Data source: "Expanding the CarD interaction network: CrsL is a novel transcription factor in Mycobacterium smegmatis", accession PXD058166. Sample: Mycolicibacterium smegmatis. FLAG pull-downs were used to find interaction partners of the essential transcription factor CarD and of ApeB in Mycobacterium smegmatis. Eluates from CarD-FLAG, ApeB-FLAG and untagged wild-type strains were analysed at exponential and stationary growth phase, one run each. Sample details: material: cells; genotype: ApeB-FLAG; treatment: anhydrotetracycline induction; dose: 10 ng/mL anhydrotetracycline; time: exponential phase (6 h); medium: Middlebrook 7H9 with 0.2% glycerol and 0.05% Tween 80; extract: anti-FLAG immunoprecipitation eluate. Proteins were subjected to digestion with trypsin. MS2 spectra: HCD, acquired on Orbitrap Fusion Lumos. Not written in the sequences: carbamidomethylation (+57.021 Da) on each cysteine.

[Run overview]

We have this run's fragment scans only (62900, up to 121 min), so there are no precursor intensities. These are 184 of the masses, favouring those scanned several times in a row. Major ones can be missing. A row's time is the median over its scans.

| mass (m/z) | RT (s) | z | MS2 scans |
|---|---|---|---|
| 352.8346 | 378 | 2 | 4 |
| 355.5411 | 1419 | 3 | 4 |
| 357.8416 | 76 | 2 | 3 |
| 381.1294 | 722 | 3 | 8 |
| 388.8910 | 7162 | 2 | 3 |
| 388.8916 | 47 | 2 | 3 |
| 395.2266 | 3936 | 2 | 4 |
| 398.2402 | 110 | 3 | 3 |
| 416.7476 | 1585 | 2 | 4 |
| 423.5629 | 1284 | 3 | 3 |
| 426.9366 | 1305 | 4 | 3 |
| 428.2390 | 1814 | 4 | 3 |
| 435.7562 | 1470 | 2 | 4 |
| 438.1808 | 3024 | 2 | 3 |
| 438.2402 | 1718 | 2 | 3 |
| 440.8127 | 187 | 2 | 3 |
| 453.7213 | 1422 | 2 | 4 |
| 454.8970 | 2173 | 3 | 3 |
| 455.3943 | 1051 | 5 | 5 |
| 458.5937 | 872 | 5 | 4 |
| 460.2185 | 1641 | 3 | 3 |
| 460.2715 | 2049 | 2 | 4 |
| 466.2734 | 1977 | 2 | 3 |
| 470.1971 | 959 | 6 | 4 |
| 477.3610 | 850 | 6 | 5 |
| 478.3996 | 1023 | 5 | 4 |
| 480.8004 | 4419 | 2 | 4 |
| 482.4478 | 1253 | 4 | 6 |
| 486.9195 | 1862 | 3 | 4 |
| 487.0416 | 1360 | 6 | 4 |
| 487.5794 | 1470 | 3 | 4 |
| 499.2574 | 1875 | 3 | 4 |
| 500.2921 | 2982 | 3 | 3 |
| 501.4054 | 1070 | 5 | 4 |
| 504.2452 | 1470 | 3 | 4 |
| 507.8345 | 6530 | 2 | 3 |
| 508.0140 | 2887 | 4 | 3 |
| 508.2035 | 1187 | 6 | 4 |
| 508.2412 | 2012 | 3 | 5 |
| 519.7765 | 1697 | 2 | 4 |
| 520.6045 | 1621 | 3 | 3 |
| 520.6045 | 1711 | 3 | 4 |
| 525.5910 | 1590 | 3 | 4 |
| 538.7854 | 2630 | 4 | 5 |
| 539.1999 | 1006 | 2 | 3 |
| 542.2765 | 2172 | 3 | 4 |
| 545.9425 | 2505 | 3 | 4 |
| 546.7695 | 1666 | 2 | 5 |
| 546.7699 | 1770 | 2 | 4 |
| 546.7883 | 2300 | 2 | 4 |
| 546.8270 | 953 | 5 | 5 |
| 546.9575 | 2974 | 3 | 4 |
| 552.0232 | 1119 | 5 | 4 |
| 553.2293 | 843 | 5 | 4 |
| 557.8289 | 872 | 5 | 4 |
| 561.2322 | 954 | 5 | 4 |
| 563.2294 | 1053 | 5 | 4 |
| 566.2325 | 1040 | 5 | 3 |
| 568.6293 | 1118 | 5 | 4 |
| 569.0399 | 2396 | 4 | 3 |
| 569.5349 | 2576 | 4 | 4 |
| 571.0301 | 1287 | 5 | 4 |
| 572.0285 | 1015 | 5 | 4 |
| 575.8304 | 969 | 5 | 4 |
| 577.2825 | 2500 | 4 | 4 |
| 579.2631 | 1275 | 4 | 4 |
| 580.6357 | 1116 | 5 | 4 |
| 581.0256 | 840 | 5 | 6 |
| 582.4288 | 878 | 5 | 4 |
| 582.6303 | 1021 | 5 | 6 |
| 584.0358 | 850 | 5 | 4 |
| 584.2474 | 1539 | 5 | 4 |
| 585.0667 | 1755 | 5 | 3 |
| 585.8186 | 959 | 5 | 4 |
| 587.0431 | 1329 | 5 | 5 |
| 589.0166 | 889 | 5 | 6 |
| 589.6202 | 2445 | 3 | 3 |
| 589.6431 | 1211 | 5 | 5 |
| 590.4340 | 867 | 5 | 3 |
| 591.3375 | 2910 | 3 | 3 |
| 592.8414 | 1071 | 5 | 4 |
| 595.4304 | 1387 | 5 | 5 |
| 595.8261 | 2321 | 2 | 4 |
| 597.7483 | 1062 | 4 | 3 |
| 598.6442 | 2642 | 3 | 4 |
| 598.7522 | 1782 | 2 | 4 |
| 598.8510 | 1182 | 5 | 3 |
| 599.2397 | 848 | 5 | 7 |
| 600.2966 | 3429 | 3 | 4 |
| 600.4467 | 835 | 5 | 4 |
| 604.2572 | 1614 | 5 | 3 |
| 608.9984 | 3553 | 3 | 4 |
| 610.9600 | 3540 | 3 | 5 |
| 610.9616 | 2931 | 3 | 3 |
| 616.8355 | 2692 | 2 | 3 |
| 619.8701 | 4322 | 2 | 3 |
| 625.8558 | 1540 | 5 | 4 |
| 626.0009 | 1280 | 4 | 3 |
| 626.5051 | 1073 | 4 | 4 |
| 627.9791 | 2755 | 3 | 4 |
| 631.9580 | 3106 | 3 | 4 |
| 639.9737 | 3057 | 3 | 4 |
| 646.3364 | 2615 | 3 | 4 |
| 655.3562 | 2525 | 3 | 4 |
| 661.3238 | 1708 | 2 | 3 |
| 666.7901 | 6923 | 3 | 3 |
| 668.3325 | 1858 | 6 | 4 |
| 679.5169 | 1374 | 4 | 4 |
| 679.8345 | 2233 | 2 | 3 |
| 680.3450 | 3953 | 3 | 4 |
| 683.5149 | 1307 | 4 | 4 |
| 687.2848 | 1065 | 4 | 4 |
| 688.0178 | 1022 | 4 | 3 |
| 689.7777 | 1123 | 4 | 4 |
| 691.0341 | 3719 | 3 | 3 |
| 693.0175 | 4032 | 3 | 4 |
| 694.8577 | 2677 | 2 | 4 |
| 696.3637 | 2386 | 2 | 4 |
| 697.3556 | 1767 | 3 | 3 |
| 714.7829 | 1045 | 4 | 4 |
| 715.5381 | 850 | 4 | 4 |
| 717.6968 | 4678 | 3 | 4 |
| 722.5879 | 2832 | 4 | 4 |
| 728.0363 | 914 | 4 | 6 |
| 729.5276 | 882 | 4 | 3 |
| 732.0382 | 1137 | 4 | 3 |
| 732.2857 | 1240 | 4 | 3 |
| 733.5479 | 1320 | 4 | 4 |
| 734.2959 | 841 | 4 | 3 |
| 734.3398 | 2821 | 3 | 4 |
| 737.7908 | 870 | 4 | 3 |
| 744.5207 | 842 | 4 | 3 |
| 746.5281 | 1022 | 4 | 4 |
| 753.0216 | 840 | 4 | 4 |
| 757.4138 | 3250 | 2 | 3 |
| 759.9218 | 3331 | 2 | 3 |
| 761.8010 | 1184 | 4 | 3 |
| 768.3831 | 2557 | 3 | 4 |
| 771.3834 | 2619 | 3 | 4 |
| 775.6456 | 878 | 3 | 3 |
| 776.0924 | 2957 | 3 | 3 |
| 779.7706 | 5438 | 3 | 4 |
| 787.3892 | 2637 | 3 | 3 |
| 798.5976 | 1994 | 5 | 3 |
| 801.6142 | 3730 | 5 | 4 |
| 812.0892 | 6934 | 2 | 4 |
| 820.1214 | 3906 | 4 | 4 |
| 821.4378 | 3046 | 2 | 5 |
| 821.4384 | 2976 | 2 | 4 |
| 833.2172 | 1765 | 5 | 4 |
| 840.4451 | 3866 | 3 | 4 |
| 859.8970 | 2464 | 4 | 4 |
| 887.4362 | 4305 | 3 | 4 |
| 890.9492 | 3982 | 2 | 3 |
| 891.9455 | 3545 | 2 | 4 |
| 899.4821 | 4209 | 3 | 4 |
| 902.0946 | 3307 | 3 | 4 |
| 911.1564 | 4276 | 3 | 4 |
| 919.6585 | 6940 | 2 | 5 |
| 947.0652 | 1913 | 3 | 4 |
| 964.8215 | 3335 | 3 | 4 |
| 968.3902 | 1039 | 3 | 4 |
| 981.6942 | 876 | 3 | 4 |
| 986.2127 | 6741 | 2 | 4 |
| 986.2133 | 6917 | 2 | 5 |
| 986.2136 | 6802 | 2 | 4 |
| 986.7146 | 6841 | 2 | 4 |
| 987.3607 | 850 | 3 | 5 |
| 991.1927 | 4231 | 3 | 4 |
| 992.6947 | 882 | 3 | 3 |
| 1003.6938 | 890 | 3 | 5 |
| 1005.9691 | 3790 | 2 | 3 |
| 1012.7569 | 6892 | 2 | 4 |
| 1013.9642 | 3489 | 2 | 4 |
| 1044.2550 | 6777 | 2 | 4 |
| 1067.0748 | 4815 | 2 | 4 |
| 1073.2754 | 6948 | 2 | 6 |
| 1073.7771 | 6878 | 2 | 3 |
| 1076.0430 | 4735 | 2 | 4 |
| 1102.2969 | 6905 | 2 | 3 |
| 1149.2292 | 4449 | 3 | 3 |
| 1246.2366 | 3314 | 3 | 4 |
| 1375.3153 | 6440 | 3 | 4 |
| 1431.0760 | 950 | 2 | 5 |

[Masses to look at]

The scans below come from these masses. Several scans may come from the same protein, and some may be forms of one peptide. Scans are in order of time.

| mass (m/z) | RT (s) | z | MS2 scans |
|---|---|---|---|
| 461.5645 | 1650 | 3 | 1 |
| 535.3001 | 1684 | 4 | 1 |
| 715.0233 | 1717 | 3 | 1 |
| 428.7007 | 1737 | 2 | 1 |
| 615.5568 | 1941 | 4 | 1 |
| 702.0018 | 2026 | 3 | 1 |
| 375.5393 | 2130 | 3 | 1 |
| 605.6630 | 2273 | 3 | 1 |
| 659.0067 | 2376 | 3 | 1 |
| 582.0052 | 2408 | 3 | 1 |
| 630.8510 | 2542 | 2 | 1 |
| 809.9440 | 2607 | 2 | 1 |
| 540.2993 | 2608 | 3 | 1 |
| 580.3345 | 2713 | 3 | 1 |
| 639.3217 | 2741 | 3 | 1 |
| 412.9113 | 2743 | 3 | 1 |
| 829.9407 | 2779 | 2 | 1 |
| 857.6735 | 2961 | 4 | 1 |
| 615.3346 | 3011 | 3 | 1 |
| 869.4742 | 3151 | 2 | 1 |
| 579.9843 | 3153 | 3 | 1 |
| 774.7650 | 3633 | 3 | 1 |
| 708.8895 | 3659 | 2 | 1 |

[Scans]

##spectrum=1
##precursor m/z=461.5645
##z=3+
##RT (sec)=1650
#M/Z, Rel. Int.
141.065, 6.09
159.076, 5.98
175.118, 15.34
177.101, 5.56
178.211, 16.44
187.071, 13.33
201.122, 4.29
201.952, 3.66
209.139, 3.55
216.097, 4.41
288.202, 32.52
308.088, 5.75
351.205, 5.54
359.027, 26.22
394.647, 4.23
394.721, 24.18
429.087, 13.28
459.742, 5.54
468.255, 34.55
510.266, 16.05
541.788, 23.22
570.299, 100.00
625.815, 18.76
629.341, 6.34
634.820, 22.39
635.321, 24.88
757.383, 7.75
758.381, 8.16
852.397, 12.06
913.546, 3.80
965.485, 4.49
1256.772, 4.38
Putative peptide: GGEGFFSRQEIR
Chance of being right: 99%
What each peak is:
int GE-CO 159.076
y1+ 175.118
int GE 187.071
a3+ 216.097
y2+ 288.202
y5++ 351.205
y6++ 394.721
y7-NH3++ 459.742
y7++ 468.255
y8++ 541.788
y9++ 570.299
y10-H2O++ 625.815
y10++ 634.820
y10++ 13C 635.321

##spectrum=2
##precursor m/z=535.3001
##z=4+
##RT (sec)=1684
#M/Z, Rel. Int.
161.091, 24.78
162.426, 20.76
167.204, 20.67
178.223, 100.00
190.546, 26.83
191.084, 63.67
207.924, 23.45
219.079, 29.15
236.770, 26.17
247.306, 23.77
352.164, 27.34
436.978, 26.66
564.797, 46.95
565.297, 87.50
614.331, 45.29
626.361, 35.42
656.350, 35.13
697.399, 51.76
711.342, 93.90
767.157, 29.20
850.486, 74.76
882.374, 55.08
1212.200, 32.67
Putative peptide: ADARHPPVVQGVTLASLHAAK
Chance of being right: 60%
Close rivals: something unlisted (confidence 40%)
What each peak is:
b11++ 564.797
b12++ 614.331
y6+ 626.361
b13-NH3++ 656.350
y7+ 697.399

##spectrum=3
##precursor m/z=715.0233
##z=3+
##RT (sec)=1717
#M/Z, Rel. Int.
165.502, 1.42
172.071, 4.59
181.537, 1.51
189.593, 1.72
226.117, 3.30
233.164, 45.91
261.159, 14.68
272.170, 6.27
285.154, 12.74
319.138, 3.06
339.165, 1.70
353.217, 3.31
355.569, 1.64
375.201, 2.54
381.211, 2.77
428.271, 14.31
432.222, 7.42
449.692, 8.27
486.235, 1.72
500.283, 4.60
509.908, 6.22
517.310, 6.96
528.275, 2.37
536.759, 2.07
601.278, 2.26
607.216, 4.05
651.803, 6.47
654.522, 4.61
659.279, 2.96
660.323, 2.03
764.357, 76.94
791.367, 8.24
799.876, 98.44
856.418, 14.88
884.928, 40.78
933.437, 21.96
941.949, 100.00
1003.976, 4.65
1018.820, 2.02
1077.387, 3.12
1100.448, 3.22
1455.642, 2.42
Putative peptide: FLNGIAPQTENSSSGPDRPR
Chance of being right: 99%
What each peak is:
int NG 172.071
int PQ 226.117
a2+ 233.164
b2+ 261.159
y2+ 272.170
int LNG 285.154
b3+ 375.201
y3+ 428.271
b4+ 432.222
b5-NH3+ 528.275
y10++ 536.759
y11++ 601.278
y12++ 651.803
y14++ 764.357
y15-NH3++ 791.367
y15++ 799.876
y16++ 856.418
y17++ 884.928
y18-NH3++ 933.437
y18++ 941.949

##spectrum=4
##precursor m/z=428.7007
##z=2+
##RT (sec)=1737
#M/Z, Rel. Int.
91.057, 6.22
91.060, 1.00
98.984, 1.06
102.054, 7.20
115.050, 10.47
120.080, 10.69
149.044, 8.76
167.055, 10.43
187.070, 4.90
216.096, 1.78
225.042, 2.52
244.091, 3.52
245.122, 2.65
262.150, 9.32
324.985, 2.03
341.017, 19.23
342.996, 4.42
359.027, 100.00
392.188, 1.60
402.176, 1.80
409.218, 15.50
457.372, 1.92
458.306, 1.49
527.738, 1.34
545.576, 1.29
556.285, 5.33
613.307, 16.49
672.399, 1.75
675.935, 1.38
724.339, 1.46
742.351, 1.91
Putative peptide: GGEGFFSR
Chance of being right: 99%
What each peak is:
immonium E 102.054
b2+ 115.050
immonium F 120.080
a3+ 216.096
b3+ 244.091
y2-NH3+ 245.122
y2+ 262.150
y3-NH3+ 392.188
y3+ 409.218
y4+ 556.285
y5+ 613.307
y6-H2O+ 724.339
y6+ 742.351

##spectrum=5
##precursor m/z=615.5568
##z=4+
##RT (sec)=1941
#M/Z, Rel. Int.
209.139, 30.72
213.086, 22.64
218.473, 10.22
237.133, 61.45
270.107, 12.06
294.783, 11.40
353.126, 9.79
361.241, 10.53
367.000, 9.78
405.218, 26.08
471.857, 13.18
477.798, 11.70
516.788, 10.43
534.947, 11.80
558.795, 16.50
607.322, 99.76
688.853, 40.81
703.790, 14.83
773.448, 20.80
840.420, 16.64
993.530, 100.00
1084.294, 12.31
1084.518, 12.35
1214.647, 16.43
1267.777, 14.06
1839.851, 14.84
Putative peptide: DPGPKPTFNEYPDEVAEAKGVAK
Chance of being right: 90%
What each peak is:
b2+ 213.086
b3+ 270.107
y12+++ 405.218
y11++ 558.795
y12++ 607.322
y13++ 688.853
y8+ 773.448
b8+ 840.420

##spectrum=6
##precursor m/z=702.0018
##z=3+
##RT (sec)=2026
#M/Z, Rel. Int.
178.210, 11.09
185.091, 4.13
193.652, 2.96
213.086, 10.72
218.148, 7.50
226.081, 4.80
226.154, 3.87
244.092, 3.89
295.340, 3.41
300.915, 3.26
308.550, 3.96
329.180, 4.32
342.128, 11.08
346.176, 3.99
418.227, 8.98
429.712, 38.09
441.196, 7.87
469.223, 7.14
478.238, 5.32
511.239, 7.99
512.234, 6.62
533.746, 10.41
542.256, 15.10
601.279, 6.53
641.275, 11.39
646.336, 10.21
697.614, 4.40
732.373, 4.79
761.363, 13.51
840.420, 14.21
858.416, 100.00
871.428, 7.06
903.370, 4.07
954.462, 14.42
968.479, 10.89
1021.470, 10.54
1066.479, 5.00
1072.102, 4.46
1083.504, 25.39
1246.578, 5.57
Compared with scan 5, this peptide measures about 355.21 Da lighter. The peaks in common include scan 5's b2+ and b8+. Shifted by that mass, divided by the ion's charge: that scan's y8+ to 418.227 (y4+ here), y12++ to 429.712 (y8++ here), y13++ to 511.239 (y9++ here).
Putative peptide: DPGPKPTFNEYPDEVAEAK
Chance of being right: 99%
What each peak is:
a2+ 185.091
b2+ 213.086
y2+ 218.148
int NE-H2O 226.081
int PK 226.154
int NE 244.092
y3-H2O+ 329.180
int PDE 342.128
int PTF 346.176
y4+ 418.227
y8++ 429.712
int PDEV 441.196
b9-NH3++ 469.223
y9++ 511.239
int PDEVA 512.234
b10-NH3++ 533.746
b10++ 542.256
int PDEVAE 641.275
y6+ 646.336
y7+ 761.363
b8+ 840.420
y8+ 858.416
b9+ 954.462
y9+ 1021.470
b10-NH3+ 1066.479
b10+ 1083.504

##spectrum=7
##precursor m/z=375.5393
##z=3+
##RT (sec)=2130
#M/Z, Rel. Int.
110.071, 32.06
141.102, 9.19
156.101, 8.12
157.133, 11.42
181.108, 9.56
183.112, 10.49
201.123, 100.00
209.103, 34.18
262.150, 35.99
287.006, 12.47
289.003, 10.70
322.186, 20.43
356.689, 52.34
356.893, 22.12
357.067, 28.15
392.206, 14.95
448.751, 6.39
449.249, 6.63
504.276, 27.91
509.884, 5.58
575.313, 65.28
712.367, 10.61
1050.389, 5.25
Putative peptide: DLLAHALESR
Chance of being right: 99%
What each peak is:
immonium H 110.071
int AH-CO 181.108
a2+ 201.123
int AH 209.103
y2+ 262.150
int LAH 322.186
y6++ 356.689
y7++ 392.206
y8++ 448.751
y8++ 13C 449.249
y4+ 504.276
y5+ 575.313
y6+ 712.367

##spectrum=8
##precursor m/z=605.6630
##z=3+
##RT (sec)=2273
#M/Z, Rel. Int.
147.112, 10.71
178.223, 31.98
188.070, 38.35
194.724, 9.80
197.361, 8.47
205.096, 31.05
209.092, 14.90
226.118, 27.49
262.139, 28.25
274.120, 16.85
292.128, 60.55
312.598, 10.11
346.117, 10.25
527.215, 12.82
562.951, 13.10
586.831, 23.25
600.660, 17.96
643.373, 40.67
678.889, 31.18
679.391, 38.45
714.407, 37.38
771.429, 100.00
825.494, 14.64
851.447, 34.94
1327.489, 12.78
Putative peptide: ICNAALSTPQAIMLRR
Chance of being right: 90%
What each peak is:
int PQ 226.118
b2+ 274.120
int CNA 346.117
y10++ 586.831
y11++ 643.373
y12++ 678.889
y12++ 13C 679.391
y13++ 714.407
y14++ 771.429
y15++ 851.447

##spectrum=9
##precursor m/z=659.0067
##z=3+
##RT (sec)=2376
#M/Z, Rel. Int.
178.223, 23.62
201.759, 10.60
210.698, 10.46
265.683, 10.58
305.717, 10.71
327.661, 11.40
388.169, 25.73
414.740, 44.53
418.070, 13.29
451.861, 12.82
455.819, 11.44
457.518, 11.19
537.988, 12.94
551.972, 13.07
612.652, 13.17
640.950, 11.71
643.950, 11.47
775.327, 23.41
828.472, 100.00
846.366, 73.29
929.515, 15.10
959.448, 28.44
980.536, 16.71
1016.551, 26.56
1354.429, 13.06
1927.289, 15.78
Putative peptide: CRICNAALSTPQAIMLR
Chance of being right: 90%
What each peak is:
b6++ 388.169
y7++ 414.740
b6+ 775.327
y7+ 828.472
b7+ 846.366
y8+ 929.515
b8+ 959.448
y9+ 1016.551

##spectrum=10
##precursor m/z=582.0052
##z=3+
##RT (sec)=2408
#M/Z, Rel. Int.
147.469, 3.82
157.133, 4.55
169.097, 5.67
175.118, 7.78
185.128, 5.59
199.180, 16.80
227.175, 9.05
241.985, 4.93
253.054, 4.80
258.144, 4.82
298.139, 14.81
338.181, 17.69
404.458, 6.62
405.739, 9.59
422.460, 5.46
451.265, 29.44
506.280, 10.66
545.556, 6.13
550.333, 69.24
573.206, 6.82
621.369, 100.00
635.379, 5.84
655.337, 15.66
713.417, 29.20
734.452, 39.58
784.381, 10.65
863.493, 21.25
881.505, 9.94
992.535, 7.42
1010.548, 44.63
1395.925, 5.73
Putative peptide: LIEKGTAPAEIAVLYR
Chance of being right: 99%
What each peak is:
int IA-CO 157.133
int AP 169.097
y1+ 175.118
int IA 185.128
a2+ 199.180
b2+ 227.175
int EK 258.144
int PAE 298.139
y2+ 338.181
b8++ 405.739
y3+ 451.265
y4+ 550.333
y5+ 621.369
b7+ 713.417
y6+ 734.452
y7+ 863.493
b9+ 881.505
b10-H2O+ 992.535
b10+ 1010.548

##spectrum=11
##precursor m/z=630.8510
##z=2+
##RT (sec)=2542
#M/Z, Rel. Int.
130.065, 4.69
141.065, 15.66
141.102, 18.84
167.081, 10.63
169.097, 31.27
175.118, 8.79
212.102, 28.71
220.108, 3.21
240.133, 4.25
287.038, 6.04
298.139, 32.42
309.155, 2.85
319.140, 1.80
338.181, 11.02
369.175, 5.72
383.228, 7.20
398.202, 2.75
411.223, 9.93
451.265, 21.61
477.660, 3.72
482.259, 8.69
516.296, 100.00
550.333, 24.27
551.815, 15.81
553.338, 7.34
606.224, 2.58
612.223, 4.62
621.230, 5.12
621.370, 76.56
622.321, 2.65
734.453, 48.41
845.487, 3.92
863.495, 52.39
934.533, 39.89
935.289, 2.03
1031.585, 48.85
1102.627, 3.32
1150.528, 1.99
Against scan 10, this peptide measures about 483.31 Da lighter. Shared peaks include that scan's y1+, y2+, y3+, y4+, y5+, y6+ and y7+. Moved by the same mass: scan 10's b9+ to 398.202 (b5+ here).
Putative peptide: GTAPAEIAVLYR
Chance of being right: 99%
What each peak is:
b2-H2O+ 141.065
int AP-CO 141.102
int AP 169.097
y1+ 175.118
b3-H2O+ 212.102
int APA 240.133
int PAE 298.139
b4-H2O+ 309.155
y2+ 338.181
int APAE 369.175
b5+ 398.202
int PAEI 411.223
y3+ 451.265
int PAEIA 482.259
y9++ 516.296
y4+ 550.333
y10++ 551.815
y5+ 621.370
b7-H2O+ 622.321
y6+ 734.453
y7-H2O+ 845.487
y7+ 863.495
y8+ 934.533
y9+ 1031.585
y10+ 1102.627

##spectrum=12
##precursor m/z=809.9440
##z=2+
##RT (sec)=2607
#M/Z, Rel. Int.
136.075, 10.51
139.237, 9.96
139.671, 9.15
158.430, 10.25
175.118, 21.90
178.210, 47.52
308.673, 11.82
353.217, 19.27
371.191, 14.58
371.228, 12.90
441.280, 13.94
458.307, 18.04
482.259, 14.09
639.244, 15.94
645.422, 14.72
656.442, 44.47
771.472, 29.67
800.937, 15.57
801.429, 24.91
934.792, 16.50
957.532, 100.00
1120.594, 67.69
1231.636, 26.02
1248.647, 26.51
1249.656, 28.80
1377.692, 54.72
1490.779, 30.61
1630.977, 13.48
Putative peptide: KLEQYGEDVVALVR
Chance of being right: 99%
What each peak is:
immonium Y 136.075
y1+ 175.118
b3-H2O+ 353.217
int LEQ 371.191
b3+ 371.228
y4-NH3+ 441.280
y4+ 458.307
b4-NH3+ 482.259
y6+ 656.442
y7+ 771.472
parent-H2O++ 800.937
parent-NH3++ 801.429
y9+ 957.532
y10+ 1120.594
y11-NH3+ 1231.636
y11+ 1248.647
y11+ 13C 1249.656
y12+ 1377.692
y13+ 1490.779

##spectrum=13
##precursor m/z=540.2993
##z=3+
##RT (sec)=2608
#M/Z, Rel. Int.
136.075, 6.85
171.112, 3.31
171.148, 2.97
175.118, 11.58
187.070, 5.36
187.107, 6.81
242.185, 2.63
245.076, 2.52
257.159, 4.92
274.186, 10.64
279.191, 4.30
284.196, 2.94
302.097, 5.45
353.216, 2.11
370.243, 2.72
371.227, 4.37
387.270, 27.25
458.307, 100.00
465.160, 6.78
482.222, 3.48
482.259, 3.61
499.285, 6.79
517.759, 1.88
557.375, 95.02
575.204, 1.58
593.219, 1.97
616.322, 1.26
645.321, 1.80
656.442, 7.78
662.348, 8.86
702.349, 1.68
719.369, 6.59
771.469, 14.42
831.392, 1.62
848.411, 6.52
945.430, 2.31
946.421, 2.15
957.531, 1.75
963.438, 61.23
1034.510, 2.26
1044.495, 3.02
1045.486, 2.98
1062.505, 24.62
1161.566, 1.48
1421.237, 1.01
Same neutral mass as scan 12, at another charge and at about the same time. Shared peaks include that scan's b3+, y1+, y4+, y6+, y7+ and y9+.
Putative peptide: KLEQYGEDVVALVR
Chance of being right: 99%
What each peak is:
immonium Y 136.075
int VA 171.112
y1+ 175.118
int GE 187.070
b2+ 242.185
int ED 245.076
y2-NH3+ 257.159
y2+ 274.186
y5++ 279.191
int VAL 284.196
int GED 302.097
b3-H2O+ 353.216
y3-NH3+ 370.243
b3+ 371.227
y3+ 387.270
y4+ 458.307
int YGED 465.160
b8++ 482.222
b4-NH3+ 482.259
b4+ 499.285
y5+ 557.375
y11-NH3++ 616.322
b5-NH3+ 645.321
y6+ 656.442
b5+ 662.348
b6-NH3+ 702.349
b6+ 719.369
y7+ 771.469
b7-NH3+ 831.392
b7+ 848.411
b8-H2O+ 945.430
y9+ 957.531
b8+ 963.438
a9+ 1034.510
b9-H2O+ 1044.495
b9-NH3+ 1045.486
b9+ 1062.505
b10+ 1161.566

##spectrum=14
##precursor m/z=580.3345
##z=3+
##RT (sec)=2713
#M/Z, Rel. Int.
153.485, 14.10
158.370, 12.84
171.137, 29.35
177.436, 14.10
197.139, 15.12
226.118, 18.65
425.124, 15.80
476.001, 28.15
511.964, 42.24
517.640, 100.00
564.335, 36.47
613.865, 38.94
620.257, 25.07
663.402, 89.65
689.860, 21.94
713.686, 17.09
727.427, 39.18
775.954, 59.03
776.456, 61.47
Putative peptide: STPQVVSLANRVIAGAR
Chance of being right: 90%
What each peak is:
y15+++ 517.640
y11++ 564.335
y12++ 613.865
y13++ 663.402
y14++ 727.427
y15++ 775.954
y15++ 13C 776.456

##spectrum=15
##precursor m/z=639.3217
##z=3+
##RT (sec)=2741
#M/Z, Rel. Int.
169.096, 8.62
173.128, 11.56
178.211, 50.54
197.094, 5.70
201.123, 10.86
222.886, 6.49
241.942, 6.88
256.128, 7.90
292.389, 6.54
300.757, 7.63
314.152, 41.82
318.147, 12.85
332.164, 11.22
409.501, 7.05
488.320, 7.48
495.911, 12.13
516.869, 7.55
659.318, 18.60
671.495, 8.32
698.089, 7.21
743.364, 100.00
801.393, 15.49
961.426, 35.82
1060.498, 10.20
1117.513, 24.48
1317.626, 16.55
Putative peptide: ISMVPASIGVCGFEHGVR
Chance of being right: 90%
What each peak is:
int PA 169.096
a2+ 173.128
b2+ 201.123
int PAS 256.128
b3-H2O+ 314.152
int SMV 318.147
b3+ 332.164
y12++ 659.318
y14++ 743.364
y7+ 801.393
y8+ 961.426
y9+ 1060.498
y10+ 1117.513
y12+ 1317.626

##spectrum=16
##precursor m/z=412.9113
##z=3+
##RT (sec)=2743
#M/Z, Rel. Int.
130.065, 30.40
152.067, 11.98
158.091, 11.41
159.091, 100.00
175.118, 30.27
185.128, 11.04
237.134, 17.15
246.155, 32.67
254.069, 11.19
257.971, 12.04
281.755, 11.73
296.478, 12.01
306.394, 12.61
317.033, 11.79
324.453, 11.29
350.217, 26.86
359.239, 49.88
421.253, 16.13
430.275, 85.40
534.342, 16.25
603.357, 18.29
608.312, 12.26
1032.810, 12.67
Putative peptide: VHLALSWALAR
Chance of being right: 99%
What each peak is:
y1-NH3+ 158.091
immonium W 159.091
y1+ 175.118
int LA 185.128
b2+ 237.134
y2+ 246.155
b3+ 350.217
y3+ 359.239
b4+ 421.253
y4+ 430.275
b5+ 534.342
b6-H2O+ 603.357

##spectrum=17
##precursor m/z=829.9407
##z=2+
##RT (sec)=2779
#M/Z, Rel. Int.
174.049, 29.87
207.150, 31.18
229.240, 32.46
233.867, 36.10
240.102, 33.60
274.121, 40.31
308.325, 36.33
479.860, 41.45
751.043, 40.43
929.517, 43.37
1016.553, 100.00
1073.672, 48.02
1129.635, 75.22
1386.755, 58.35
Putative peptide: ICNAALSTPQAIMLR
Chance of being right: 90%
What each peak is:
b2+ 274.121
y8+ 929.517
y9+ 1016.553
y10+ 1129.635

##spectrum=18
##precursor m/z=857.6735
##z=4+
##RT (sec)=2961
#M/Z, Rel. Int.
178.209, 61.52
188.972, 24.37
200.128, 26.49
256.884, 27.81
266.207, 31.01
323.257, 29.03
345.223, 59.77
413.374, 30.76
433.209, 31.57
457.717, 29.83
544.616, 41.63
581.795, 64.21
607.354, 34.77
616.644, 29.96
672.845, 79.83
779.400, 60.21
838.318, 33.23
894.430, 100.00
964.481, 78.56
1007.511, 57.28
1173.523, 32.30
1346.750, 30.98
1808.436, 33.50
Putative peptide: HLIRDDDVPTVTVTSDTPVACQIDGDYVGLR
Chance of being right: 90%
What each peak is:
y3+ 345.223
b7++ 433.209
b10++ 581.795
y5+ 607.354
b12-H2O++ 672.845
y7+ 779.400
y8+ 894.430
b8+ 964.481
y9+ 1007.511

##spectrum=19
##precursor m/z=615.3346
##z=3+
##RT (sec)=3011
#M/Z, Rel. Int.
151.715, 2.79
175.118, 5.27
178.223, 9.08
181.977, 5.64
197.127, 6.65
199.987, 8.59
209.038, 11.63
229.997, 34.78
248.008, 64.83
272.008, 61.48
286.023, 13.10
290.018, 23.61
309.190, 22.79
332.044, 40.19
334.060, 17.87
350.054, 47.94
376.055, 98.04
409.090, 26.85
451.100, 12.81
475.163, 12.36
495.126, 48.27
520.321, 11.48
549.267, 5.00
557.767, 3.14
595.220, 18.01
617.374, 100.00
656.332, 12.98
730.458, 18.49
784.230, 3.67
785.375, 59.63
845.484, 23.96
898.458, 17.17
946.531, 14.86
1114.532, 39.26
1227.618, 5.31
Putative peptide: AAEREVEITDLPVFVR
Chance of being right: 99%
What each peak is:
y1+ 175.118
y5++ 309.190
y4+ 520.321
b10++ 557.767
y5+ 617.374
b6+ 656.332
y6+ 730.458
b7+ 785.375
y7+ 845.484
b8+ 898.458
y8+ 946.531
b10+ 1114.532
b11+ 1227.618

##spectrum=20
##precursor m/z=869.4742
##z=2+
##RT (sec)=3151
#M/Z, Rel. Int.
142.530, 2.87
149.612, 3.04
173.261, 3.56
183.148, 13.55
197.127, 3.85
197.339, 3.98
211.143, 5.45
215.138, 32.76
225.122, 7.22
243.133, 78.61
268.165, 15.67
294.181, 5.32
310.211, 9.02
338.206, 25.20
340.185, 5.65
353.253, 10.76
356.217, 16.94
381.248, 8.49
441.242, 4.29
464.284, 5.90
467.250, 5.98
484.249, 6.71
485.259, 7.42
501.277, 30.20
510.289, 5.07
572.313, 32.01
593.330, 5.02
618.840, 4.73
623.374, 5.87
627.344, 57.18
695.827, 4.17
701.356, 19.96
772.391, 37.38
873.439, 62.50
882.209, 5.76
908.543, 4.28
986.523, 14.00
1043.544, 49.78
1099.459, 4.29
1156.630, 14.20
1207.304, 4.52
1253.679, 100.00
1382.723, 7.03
Putative peptide: ELLEPLGLTAEAPAGTR
Chance of being right: 99%
What each peak is:
int PL-CO 183.148
int PL 211.143
a2+ 215.138
b2-H2O+ 225.122
b2+ 243.133
int PLG 268.165
b3-H2O+ 338.206
int LEP 340.185
b3+ 356.217
int PLGL 381.248
b4-H2O+ 467.250
y5-NH3+ 484.249
b4+ 485.259
y5+ 501.277
y6+ 572.313
y13++ 627.344
y7+ 701.356
y8+ 772.391
y9+ 873.439
y10+ 986.523
y11+ 1043.544
y12+ 1156.630
y13+ 1253.679
y14+ 1382.723

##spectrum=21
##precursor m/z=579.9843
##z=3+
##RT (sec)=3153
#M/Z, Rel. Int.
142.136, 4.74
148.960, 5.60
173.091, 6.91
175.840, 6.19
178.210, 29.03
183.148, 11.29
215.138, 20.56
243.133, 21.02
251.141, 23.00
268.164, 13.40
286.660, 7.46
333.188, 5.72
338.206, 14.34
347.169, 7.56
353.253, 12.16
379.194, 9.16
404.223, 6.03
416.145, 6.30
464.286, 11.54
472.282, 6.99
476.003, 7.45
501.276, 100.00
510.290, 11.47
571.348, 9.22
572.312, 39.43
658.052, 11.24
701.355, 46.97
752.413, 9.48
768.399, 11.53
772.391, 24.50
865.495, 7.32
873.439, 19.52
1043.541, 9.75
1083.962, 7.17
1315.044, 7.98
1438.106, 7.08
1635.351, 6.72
The same neutral mass as scan 20, at another charge and at about the same time. Shared peaks include that scan's b2+, y5+, y6+, y7+, y8+, y9+ and y11+.
Putative peptide: ELLEPLGLTAEAPAGTR
Chance of being right: 99%
What each peak is:
int TA 173.091
a2+ 215.138
b2+ 243.133
y5++ 251.141
int PLG 268.164
y6++ 286.660
y3+ 333.188
b3-H2O+ 338.206
y4+ 404.223
y5+ 501.276
y6+ 572.312
y7+ 701.355
b7+ 752.413
y8+ 772.391
b8+ 865.495
y9+ 873.439
y11+ 1043.541

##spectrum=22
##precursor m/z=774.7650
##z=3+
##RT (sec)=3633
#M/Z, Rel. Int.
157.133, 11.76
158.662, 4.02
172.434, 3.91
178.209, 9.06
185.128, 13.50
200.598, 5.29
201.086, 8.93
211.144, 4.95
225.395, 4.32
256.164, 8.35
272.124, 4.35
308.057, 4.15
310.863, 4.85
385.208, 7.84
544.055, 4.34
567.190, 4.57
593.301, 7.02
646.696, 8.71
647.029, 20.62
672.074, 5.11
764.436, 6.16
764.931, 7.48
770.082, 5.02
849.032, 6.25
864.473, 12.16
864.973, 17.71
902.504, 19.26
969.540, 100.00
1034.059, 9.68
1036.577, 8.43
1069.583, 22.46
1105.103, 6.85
Putative peptide: LAAEPLAELQLRDPLVFSSPR
Chance of being right: 90%
What each peak is:
a2+ 157.133
b2+ 185.128
int AE 201.086
int PL 211.144
b3+ 256.164
int AAE 272.124
b4+ 385.208
y5+ 593.301
y13++ 764.436
y13++ 13C 764.931
y15++ 864.473
y15++ 13C 864.973
y8+ 902.504
y17++ 969.540
y18++ 1034.059
b10+ 1036.577
y19++ 1069.583
y20++ 1105.103

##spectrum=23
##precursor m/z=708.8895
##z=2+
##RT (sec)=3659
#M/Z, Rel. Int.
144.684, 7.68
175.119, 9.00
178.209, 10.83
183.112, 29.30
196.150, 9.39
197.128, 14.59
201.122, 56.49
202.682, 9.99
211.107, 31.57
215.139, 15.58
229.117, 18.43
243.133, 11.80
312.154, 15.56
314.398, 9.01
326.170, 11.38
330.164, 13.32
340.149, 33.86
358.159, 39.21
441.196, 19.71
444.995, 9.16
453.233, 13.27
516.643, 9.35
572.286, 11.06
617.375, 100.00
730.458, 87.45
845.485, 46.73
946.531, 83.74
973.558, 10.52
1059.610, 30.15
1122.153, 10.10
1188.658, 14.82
Relative to scan 19, this peptide measures about 427.22 Da lighter. Shared peaks include that scan's y1+, y5+, y6+, y7+ and y8+. Shifted by that mass: scan 19's b6+ to 229.117 (b2+ here), b7+ to 358.159 (b3+ here).
Putative peptide: EVEITDLPVFVR
Chance of being right: 99%
What each peak is:
y1+ 175.119
int PV 197.128
a2+ 201.122
b2-H2O+ 211.107
int IT 215.139
b2+ 229.117
int EI 243.133
int DLP 326.170
a3+ 330.164
b3-H2O+ 340.149
b3+ 358.159
b4-H2O+ 453.233
b5+ 572.286
y5+ 617.375
y6+ 730.458
y7+ 845.485
y8+ 946.531
y9+ 1059.610
y10+ 1188.658

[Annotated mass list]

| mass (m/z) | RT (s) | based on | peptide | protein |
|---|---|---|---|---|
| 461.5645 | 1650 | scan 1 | GGEGFFSRQEIR | ATP-dependent DNA helicase UvrD2 (A0QTT0) |
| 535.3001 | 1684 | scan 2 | ADARHPPVVQGVTLASLHAAK (uncertain) | ATP-dependent DNA helicase UvrD2 (A0QTT0), if the peptide is right |
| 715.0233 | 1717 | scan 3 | FLNGIAPQTENSSSGPDRPR | ATP-dependent DNA helicase UvrD2 (A0QTT0) |
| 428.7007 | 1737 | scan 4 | GGEGFFSR | ATP-dependent DNA helicase UvrD2 (A0QTT0) |
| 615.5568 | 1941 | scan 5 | DPGPKPTFNEYPDEVAEAKGVAK | ATP-dependent DNA helicase UvrD2 (A0QTT0) |
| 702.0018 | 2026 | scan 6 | DPGPKPTFNEYPDEVAEAK | ATP-dependent DNA helicase UvrD2 (A0QTT0) |
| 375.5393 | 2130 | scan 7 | DLLAHALESR | Diacylglycerol kinase catalytic region (I7G5B6) |
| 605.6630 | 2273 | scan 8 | ICNAALSTPQAIMLRR | ATP-dependent DNA helicase UvrD2 (A0QTT0) |
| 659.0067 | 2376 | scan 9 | CRICNAALSTPQAIMLR | ATP-dependent DNA helicase UvrD2 (A0QTT0) |
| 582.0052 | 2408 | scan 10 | LIEKGTAPAEIAVLYR | ATP-dependent DNA helicase UvrD2 (A0QTT0) |
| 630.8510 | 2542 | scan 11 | GTAPAEIAVLYR | ATP-dependent DNA helicase UvrD2 (A0QTT0) |
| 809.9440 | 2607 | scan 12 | KLEQYGEDVVALVR | ATP-dependent DNA helicase UvrD2 (A0QTT0) |
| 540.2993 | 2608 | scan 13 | KLEQYGEDVVALVR | ATP-dependent DNA helicase UvrD2 (A0QTT0) |
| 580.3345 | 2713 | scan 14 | STPQVVSLANRVIAGAR | ATP-dependent DNA helicase UvrD2 (A0QTT0) |
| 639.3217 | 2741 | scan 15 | ISMVPASIGVCGFEHGVR | Phosphoglycerate mutase family protein (A0QTQ4) |
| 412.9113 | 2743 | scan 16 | VHLALSWALAR | ATP-dependent DNA helicase UvrD2 (A0QTT0) |
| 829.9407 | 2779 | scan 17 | ICNAALSTPQAIMLR | ATP-dependent DNA helicase UvrD2 (A0QTT0) |
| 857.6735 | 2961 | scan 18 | HLIRDDDVPTVTVTSDTPVACQIDGDYVGLR | Diacylglycerol kinase catalytic region (I7G5B6) |
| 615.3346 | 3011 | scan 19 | AAEREVEITDLPVFVR | ATP-dependent DNA helicase UvrD2 (A0QTT0) |
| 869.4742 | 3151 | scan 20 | ELLEPLGLTAEAPAGTR | ATP-dependent DNA helicase UvrD2 (A0QTT0) |
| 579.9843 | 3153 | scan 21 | ELLEPLGLTAEAPAGTR | ATP-dependent DNA helicase UvrD2 (A0QTT0) |
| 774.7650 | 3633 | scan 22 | LAAEPLAELQLRDPLVFSSPR | Phosphoglycerate mutase family protein (A0QTQ4) |
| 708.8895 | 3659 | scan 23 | EVEITDLPVFVR | ATP-dependent DNA helicase UvrD2 (A0QTT0) |

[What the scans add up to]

- Scans 1, 3, 4, 5, 6, 8, 9, 10, 11, 12, 13, 14, 16, 17, 19, 20, 21 and 23: 16 peptides of ATP-dependent DNA helicase UvrD2 (MSMEG_1952, A0QTT0). These scans cover residues 309-325, 340-362, 367-382, 405-416, 425-457, 563-573, 586-605, 614-631 and 695-708 of its 716 residues. Scan 2 may belong here too.
- Scans 7 and 18: 2 peptides of Diacylglycerol kinase catalytic region (MSMEI_1879, I7G5B6). These scans cover residues 20-29 and 268-298 of its 320 residues.
- Scans 15 and 22: 2 peptides of Phosphoglycerate mutase family protein (MSMEG_1926, A0QTQ4). These scans cover residues 42-62 and 169-186 of its 203 residues.